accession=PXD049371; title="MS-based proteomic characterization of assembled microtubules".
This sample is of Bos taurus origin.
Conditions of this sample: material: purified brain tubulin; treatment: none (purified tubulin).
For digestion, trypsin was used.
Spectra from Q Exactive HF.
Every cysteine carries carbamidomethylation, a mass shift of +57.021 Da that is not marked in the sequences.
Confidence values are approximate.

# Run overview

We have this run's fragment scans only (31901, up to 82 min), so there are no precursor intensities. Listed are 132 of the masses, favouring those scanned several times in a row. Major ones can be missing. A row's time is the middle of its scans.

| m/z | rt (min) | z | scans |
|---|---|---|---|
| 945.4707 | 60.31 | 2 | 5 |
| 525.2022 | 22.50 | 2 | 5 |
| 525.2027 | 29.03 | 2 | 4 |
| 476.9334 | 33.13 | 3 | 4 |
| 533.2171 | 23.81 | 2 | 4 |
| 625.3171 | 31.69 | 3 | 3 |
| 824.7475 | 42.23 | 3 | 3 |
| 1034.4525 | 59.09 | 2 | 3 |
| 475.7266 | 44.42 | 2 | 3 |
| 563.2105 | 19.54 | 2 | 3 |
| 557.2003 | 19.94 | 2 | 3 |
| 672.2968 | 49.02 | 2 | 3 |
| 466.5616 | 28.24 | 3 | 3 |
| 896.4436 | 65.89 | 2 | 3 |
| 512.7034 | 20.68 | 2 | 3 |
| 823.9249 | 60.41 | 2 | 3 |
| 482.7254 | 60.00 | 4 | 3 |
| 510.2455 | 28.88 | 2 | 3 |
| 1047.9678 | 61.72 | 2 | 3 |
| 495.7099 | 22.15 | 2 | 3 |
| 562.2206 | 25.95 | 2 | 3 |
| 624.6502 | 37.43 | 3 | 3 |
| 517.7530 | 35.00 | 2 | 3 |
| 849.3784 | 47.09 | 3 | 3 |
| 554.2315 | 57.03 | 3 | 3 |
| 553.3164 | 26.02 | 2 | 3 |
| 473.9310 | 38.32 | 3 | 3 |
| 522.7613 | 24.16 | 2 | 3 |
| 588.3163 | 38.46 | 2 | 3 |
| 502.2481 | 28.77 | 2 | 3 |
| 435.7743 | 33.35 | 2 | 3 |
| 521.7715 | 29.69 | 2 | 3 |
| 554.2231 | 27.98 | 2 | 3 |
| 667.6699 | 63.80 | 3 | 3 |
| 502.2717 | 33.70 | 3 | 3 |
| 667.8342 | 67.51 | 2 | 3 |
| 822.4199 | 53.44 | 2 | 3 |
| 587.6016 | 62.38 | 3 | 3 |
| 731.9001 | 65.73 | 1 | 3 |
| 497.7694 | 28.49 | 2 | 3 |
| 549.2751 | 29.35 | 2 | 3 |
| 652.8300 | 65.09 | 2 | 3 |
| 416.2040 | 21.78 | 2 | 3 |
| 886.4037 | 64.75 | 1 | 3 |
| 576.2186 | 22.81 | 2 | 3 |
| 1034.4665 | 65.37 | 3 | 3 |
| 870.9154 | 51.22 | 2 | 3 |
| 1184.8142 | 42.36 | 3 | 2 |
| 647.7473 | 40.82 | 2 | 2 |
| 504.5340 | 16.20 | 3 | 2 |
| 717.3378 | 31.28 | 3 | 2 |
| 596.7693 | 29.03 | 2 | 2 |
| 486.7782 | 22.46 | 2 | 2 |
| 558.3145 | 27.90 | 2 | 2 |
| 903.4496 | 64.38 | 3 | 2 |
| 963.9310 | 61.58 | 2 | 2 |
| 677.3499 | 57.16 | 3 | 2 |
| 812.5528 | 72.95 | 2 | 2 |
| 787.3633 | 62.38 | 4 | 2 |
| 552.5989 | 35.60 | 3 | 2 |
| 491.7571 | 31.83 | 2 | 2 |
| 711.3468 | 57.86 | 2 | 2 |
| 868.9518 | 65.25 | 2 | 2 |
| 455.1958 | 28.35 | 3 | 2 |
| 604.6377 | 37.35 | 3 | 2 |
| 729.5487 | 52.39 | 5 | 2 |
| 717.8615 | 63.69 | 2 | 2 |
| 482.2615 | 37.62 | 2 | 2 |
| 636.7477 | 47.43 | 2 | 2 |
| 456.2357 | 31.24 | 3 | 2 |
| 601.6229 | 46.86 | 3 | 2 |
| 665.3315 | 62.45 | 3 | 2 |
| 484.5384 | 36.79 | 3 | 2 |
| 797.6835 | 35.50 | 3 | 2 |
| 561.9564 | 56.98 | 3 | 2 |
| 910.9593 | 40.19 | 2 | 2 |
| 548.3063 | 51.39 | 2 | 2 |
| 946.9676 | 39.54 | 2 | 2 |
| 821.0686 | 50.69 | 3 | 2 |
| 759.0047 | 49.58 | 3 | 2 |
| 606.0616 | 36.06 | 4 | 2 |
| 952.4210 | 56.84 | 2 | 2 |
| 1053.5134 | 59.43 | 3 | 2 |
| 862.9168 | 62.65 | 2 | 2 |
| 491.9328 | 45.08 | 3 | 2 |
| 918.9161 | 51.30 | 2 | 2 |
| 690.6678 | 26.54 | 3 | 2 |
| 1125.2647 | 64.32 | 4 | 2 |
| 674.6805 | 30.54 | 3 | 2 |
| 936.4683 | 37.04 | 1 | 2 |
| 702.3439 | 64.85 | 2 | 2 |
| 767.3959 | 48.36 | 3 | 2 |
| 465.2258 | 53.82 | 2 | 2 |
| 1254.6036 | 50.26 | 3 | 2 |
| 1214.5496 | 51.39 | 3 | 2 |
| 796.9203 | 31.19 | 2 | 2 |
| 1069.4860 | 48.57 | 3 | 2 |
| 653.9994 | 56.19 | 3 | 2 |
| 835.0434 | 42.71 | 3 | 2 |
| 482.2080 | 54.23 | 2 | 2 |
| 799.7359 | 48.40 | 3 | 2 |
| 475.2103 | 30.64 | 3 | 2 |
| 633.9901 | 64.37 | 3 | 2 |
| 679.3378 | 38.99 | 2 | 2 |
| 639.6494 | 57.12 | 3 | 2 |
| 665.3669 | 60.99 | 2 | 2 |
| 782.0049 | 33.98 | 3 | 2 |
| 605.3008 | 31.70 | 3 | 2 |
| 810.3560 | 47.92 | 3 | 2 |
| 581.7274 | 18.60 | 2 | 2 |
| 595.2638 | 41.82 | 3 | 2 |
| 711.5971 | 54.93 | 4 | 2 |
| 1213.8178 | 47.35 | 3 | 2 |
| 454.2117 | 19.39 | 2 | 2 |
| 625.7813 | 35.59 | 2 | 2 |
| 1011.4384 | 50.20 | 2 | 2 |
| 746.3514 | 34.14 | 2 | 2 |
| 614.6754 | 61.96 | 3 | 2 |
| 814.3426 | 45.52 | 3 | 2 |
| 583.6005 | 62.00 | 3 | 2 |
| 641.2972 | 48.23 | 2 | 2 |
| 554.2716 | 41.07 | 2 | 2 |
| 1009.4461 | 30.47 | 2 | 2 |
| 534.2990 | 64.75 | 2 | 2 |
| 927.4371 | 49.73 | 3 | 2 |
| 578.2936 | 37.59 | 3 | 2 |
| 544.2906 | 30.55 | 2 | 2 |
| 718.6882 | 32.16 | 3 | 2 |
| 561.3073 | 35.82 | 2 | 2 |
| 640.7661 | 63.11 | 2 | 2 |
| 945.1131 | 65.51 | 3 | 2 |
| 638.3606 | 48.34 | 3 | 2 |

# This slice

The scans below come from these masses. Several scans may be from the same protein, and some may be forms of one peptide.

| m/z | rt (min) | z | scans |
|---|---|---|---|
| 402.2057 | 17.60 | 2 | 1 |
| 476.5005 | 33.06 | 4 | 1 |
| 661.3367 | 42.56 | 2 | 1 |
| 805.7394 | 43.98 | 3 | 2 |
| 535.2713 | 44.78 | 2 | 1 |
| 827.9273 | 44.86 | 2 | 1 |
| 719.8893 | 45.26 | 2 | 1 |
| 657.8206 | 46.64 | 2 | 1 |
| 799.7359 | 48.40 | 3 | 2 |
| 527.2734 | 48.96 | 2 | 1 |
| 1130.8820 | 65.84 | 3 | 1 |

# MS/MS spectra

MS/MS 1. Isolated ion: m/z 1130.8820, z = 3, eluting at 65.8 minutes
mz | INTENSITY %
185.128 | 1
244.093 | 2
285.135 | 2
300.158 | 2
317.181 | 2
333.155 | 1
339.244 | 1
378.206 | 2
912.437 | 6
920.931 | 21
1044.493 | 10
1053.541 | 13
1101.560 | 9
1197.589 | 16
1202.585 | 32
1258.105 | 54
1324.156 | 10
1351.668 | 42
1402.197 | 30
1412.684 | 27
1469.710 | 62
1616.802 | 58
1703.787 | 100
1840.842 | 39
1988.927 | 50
Peptide candidates:
1. LADQCTGLQGFLVFHSFGGGTGSGFTSLLMER (90%)
Protein: Tubulin alpha-1B chain (P81947) (or a close relative)
Labelled peaks:
b2: 185.128
DQ internal: 244.093
FH internal: 285.135
b3: 300.158
QGF internal: 333.155
y18-NH3++: 912.437
y18++: 920.931
b10: 1044.493
y9: 1053.541
y11: 1197.589
y23++: 1202.585
y24-NH3++: 1258.105
y26++: 1351.668
y27++: 1402.197
y14: 1412.684
y15: 1469.710
y16: 1616.802
y17: 1703.787
y18: 1840.842

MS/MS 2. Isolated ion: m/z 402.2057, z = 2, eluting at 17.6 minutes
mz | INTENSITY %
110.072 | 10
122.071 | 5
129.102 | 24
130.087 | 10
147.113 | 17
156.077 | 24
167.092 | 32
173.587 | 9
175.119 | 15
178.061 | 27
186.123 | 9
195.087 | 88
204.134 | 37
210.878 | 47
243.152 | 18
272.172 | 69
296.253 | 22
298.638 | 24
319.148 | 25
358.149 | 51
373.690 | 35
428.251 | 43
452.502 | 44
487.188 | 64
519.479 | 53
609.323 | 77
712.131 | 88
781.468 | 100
Peptide candidates:
1. GHYT[Formyl]IGK (90%)
Protein: Tubulin alpha-1B chain (P81947) (or a close relative)
Labelled peaks:
immonium H: 110.072
y1-H2O: 129.102
y1-NH3: 130.087
y1: 147.113
a2: 167.092
y2-H2O: 186.123
b2: 195.087
y2: 204.134
b3: 358.149
y6++: 373.690
y4-H2O: 428.251
b4: 487.188
y5: 609.323

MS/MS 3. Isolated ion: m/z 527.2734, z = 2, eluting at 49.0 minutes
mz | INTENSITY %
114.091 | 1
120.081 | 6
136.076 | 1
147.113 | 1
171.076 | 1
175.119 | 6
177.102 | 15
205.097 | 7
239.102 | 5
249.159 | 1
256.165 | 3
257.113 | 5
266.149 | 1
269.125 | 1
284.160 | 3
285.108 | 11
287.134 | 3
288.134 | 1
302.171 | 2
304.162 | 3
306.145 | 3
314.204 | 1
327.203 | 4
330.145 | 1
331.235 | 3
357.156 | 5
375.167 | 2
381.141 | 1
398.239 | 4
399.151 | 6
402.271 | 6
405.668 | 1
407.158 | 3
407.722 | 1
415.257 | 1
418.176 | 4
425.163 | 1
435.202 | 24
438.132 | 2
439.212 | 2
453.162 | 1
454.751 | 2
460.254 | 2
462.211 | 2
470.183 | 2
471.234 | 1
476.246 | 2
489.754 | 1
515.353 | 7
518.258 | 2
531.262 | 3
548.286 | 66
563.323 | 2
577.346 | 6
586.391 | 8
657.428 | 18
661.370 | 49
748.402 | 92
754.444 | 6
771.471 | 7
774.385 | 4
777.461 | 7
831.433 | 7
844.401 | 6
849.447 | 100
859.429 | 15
Peptide candidates:
1. GFTSLLMER (99%)
Protein: Tubulin alpha-1B chain (P81947) (or a close relative)
Labelled peaks:
immonium F: 120.081
y1: 175.119
a2: 177.102
b2: 205.097
TSL-H2O internal: 284.160
y2-NH3: 287.134
b3-H2O: 288.134
TSL internal: 302.171
y2: 304.162
b3: 306.145
b4-H2O: 375.167
TSLL internal: 415.257
y3-NH3: 418.176
y3: 435.202
y8-H2O++: 489.754
y4-NH3: 531.262
y4: 548.286
y5: 661.370
y6: 748.402
y7-H2O: 831.433
y7: 849.447

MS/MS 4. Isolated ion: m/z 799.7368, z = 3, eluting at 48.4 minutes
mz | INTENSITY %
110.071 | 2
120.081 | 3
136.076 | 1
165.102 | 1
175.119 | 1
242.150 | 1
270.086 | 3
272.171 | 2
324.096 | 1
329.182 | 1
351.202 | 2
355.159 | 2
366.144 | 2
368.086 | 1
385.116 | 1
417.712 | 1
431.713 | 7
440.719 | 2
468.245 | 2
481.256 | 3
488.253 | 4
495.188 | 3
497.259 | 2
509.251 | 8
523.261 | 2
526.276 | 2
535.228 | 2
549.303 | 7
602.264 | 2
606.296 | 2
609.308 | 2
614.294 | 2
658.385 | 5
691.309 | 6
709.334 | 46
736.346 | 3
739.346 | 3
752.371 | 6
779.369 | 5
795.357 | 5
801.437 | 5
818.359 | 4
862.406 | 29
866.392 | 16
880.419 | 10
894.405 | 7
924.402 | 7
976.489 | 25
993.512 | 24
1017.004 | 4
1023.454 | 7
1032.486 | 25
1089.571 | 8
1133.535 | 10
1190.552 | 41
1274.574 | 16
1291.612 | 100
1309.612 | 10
Peptide candidates: none found

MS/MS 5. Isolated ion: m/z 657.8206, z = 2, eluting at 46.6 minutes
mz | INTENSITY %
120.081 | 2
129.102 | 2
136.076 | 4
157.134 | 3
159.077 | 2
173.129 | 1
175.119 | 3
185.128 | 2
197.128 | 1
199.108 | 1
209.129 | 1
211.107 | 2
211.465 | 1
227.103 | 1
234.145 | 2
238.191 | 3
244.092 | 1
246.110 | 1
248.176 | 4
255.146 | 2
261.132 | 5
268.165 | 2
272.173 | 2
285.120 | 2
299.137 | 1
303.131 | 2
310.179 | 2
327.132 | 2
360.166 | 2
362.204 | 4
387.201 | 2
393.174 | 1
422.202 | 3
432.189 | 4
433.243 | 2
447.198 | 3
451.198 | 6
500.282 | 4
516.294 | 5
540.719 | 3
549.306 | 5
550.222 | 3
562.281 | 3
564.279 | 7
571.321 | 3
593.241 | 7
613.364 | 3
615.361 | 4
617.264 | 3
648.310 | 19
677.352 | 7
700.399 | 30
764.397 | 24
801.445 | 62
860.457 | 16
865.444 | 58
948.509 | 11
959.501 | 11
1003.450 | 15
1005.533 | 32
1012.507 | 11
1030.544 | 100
Peptide candidates:
1. TGSGFTSLLM[Oxidation]ER (99%)
Protein: Tubulin alpha-1B chain (P81947) (or a close relative)
Labelled peaks:
immonium F: 120.081
b2: 159.077
y1: 175.119
b3: 246.110
b4-H2O: 285.120
b4: 303.131
y3-CH4SO: 387.201
SGFT internal: 393.174
b5-H2O: 432.189
y3: 451.198
y4-CH4SO: 500.282
y4: 564.279
y5-CH4SO: 613.364
y5: 677.352
y6-CH4SO: 700.399
y6: 764.397
y7-CH4SO: 801.445
y7: 865.444
y8-CH4SO: 948.509
y9-CH4SO: 1005.533
y8: 1012.507

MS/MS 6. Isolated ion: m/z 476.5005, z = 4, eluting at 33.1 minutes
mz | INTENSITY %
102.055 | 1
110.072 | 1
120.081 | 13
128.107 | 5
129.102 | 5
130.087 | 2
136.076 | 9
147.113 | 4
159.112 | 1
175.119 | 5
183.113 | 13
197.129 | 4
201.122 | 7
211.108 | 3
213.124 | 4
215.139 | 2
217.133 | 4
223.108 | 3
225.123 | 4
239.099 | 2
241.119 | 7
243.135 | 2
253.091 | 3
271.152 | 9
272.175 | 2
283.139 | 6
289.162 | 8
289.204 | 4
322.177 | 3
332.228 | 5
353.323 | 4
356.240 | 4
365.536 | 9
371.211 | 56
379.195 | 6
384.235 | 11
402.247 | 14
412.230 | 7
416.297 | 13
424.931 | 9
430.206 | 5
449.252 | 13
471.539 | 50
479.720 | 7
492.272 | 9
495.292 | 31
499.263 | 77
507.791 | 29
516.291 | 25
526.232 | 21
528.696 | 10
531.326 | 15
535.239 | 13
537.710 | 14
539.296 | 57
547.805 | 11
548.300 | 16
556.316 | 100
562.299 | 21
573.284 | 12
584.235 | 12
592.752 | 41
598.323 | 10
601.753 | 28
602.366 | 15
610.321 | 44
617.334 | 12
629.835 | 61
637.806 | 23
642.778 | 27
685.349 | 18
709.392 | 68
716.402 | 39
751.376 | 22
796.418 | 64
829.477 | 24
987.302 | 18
Peptide candidates:
1. RNLDIERPT[Formyl]YTNLNR (40%)
2. RNLDIERPTYT[Formyl]NLNR (40%)
Localization is not certain.
Protein: Tubulin alpha-1B chain (P81947) (or a close relative), if the peptide is right
Labelled peaks, assuming the first:
immonium E: 102.055
immonium Y: 136.076
y1: 175.119
b2: 271.152
y2: 289.162
a3: 356.240
b3: 384.235
y3: 402.247
b7++: 449.252
b4: 499.263
y4: 516.291
b9++: 562.299
y9-NH3++: 573.284
y5: 617.334
y10-NH3++: 637.806
b11-H2O++: 685.349
b12++: 751.376

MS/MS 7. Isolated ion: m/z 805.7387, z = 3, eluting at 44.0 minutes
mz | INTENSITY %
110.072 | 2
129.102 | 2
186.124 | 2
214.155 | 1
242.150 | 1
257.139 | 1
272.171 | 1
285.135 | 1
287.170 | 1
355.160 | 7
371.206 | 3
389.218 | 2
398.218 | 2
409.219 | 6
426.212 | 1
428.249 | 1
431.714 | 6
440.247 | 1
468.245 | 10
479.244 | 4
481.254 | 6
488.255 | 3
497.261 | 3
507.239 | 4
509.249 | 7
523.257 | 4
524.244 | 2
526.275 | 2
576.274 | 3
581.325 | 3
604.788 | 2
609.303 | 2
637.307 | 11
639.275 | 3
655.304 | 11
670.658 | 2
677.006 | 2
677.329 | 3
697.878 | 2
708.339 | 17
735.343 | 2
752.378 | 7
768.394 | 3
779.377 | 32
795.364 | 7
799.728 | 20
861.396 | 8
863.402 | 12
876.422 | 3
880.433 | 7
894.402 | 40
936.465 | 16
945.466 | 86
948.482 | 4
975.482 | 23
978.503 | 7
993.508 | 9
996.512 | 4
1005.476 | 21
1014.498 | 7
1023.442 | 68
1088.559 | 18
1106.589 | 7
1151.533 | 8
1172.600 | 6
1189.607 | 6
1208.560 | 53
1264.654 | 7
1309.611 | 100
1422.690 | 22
Peptide candidates:
1. QLFHPEQLITGKEDAANNYAR (99%)
Protein: Tubulin alpha-1B chain (P81947) (or a close relative)
Labelled peaks:
immonium H: 110.072
GK internal: 186.124
a2: 214.155
b2: 242.150
FH-CO internal: 257.139
FH internal: 285.135
TGK internal: 287.170
PEQ internal: 355.160
b3-H2O: 371.206
b3: 389.218
LFH internal: 398.218
y3: 409.219
b7-H2O++: 431.714
PEQL internal: 468.245
b8-H2O++: 488.255
b8++: 497.261
b4-NH3: 509.249
y4: 523.257
b4: 526.275
y10++: 576.274
PEQLI internal: 581.325
y11++: 604.788
y5: 637.307
y12++: 655.304
y6: 708.339
b6-NH3: 735.343
b6: 752.378
y14++: 768.394
y7: 779.377
prec-H2O+++: 799.728
b7-NH3: 863.402
b7: 880.433
y8: 894.402
y17-H2O++: 936.465
y17++: 945.466
b8: 993.508
y18-NH3++: 1005.476
y9: 1023.442
b9: 1106.589
y10: 1151.533
y11: 1208.560
b11: 1264.654
y12: 1309.611
y13: 1422.690

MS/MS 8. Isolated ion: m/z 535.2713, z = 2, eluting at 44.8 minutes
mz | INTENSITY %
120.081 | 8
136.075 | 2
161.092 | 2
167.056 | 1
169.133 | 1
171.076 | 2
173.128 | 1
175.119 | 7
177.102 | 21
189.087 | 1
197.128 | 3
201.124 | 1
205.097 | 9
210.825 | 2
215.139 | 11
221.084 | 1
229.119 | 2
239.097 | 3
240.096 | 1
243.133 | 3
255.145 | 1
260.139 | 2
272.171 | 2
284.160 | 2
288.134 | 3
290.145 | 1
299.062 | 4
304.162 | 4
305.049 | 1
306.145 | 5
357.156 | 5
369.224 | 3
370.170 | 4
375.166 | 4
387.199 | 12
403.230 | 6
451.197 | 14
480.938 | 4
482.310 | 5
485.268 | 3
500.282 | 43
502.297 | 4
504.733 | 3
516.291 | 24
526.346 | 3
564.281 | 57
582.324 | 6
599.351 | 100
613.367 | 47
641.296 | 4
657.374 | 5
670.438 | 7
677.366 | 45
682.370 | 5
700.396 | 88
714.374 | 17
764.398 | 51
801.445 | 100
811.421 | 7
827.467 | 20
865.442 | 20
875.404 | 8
Against scan 3, the neutral mass is about 16.00 Da heavier. The peaks in common include scan 3's b2, b3, y1 and y2. Shifted by that mass: that scan's y3 to 451.197, y4 to 564.281, y5 to 677.366, y6 to 764.398, y7 to 865.442.
Peptide candidates:
1. GFTSLLM[Oxidation]ER (99%)
Protein: Tubulin alpha-1B chain (P81947) (or a close relative)
Labelled peaks:
immonium F: 120.081
y1: 175.119
a2: 177.102
b2: 205.097
b3-H2O: 288.134
y2: 304.162
b3: 306.145
b4-H2O: 375.166
y3-CH4SO: 387.199
y3: 451.197
y4-CH4SO: 500.282
y4: 564.281
y5-CH4SO: 613.367
y5: 677.366
y6-CH4SO: 700.396
y6: 764.398
y7-CH4SO: 801.445
y7: 865.442

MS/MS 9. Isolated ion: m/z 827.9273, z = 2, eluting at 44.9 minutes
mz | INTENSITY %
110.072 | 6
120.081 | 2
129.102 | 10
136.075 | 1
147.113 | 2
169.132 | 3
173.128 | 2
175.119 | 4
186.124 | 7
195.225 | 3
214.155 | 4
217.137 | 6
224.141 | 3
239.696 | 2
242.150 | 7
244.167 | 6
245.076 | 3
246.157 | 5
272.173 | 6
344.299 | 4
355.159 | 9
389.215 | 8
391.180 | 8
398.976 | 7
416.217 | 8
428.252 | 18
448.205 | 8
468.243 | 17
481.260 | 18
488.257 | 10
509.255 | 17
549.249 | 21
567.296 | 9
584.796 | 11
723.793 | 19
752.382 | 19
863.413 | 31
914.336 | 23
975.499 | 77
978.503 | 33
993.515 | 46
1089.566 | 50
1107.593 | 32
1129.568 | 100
Relative to scan 7, this peptide measures about 760.35 Da lighter. Shared peaks include scan 7's b2, b3, b6 and b8. Moved by the same mass: scan 7's y10 to 391.180 (y3 here), y11 to 448.205 (y4 here), y12 to 549.249 (y5 here).
Peptide candidates:
1. QLFHPEQLITGKED (99%)
Protein: Tubulin alpha-1B chain (P81947) (or a close relative)
Labelled peaks:
immonium H: 110.072
immonium F: 120.081
GK internal: 186.124
a2: 214.155
b2-H2O: 224.141
b2: 242.150
y2-H2O: 245.076
PEQ internal: 355.159
b3: 389.215
y3: 391.180
y4: 448.205
PEQL internal: 468.243
b8-H2O++: 488.257
b4-NH3: 509.255
y5: 549.249
b6: 752.382
b7-NH3: 863.413
b8-H2O: 975.499
b8: 993.515
b9-NH3: 1089.566
y10: 1129.568

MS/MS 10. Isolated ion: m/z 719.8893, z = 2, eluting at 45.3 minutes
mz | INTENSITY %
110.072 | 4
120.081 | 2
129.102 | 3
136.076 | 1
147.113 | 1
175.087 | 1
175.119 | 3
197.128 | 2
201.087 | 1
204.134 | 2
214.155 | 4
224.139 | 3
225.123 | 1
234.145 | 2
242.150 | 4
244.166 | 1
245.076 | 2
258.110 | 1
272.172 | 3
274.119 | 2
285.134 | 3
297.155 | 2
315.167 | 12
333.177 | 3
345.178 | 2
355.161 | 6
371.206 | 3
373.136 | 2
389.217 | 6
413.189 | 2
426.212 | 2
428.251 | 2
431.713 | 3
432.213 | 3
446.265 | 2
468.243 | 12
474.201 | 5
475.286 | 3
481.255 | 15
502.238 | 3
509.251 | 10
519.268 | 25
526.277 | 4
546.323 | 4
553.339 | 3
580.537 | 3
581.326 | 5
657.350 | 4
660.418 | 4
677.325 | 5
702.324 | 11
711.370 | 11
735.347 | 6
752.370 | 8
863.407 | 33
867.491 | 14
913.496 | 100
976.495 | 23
Relative to scan 9, this peptide measures about 216.08 Da lighter. Recurring here: that scan's b2, b3 and b6. Moved by the same mass: that scan's y5 to 333.177 (y3 here), y10 to 913.496 (y8 here).
Peptide candidates:
1. QLFHPEQLIT[Formyl]GK (90%)
Protein: Tubulin alpha-1B chain (P81947) (or a close relative)
Labelled peaks:
immonium H: 110.072
immonium F: 120.081
y1-H2O: 129.102
y1: 147.113
y2: 204.134
a2: 214.155
b2-H2O: 224.139
b2-NH3: 225.123
b2: 242.150
EQ internal: 258.110
FH internal: 285.134
y3-H2O: 315.167
y3: 333.177
PEQ internal: 355.161
b3-H2O: 371.206
b3: 389.217
y4-H2O: 428.251
b7-H2O++: 431.713
y4: 446.265
PEQL internal: 468.243
b4-NH3: 509.251
b4: 526.277
PEQLI internal: 581.326
prec-NH3++: 711.370
b6-NH3: 735.347
b6: 752.370
b7-NH3: 863.407
y8: 913.496
b8-NH3: 976.495

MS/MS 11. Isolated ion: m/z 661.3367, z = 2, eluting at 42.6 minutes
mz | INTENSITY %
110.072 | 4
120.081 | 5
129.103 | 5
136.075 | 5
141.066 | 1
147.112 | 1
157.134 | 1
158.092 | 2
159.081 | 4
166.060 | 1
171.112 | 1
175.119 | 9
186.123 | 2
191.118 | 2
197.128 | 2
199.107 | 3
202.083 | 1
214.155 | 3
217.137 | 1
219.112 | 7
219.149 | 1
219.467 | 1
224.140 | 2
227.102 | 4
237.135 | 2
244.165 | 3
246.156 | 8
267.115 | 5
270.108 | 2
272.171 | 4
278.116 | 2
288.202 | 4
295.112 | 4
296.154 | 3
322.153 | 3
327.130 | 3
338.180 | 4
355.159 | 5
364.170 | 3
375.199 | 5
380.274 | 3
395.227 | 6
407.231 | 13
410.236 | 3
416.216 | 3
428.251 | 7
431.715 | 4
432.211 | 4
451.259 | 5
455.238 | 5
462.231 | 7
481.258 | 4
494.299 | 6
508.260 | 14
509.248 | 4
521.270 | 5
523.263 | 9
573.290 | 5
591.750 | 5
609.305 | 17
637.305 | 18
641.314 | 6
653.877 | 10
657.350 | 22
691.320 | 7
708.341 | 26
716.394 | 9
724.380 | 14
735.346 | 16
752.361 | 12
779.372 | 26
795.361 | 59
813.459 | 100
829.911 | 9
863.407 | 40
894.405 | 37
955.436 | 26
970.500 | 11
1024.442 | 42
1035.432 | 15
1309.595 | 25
Peptide candidates:
1. IGKEDAANNYAR (90%)
Protein: a variant or close relative of Tubulin alpha-1B chain (P81947)
Labelled peaks:
immonium Y: 136.075
y1-NH3: 158.092
b2: 171.112
y1: 175.119
y2: 246.156
b4-H2O: 410.236
b4: 428.251
y4: 523.263
y5: 637.305
y6-NH3: 691.320
y6: 708.341
y7: 779.372
y8: 894.405

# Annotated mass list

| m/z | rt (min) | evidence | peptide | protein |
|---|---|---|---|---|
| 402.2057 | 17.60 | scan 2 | GHYT[Formyl]IGK | Tubulin alpha-1B chain (P81947) (or a close relative) |
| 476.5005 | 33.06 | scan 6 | RNLDIERPT[Formyl]YTNLNR (only a guess) | Tubulin alpha-1B chain (P81947) (or a close relative), if the peptide is right |
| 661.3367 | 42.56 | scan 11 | IGKEDAANNYAR | a variant or close relative of Tubulin alpha-1B chain (P81947) |
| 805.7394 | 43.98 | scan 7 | QLFHPEQLITGKEDAANNYAR | Tubulin alpha-1B chain (P81947) (or a close relative) |
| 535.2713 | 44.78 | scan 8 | GFTSLLM[Oxidation]ER | Tubulin alpha-1B chain (P81947) (or a close relative) |
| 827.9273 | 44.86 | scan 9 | QLFHPEQLITGKED | Tubulin alpha-1B chain (P81947) (or a close relative) |
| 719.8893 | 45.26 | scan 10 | QLFHPEQLIT[Formyl]GK | Tubulin alpha-1B chain (P81947) (or a close relative) |
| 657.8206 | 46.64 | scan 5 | TGSGFTSLLM[Oxidation]ER | Tubulin alpha-1B chain (P81947) (or a close relative) |
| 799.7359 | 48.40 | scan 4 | not assigned | - |
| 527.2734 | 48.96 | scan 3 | GFTSLLMER | Tubulin alpha-1B chain (P81947) (or a close relative) |
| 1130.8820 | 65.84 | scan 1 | LADQCTGLQGFLVFHSFGGGTGSGFTSLLMER | Tubulin alpha-1B chain (P81947) (or a close relative) |

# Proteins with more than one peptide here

- Scans 1, 2, 3, 5, 7, 8, 9, 10 and 11: 8 peptides of Tubulin alpha-1B chain (P81947) or of its close relatives. Scan 6 may belong here too.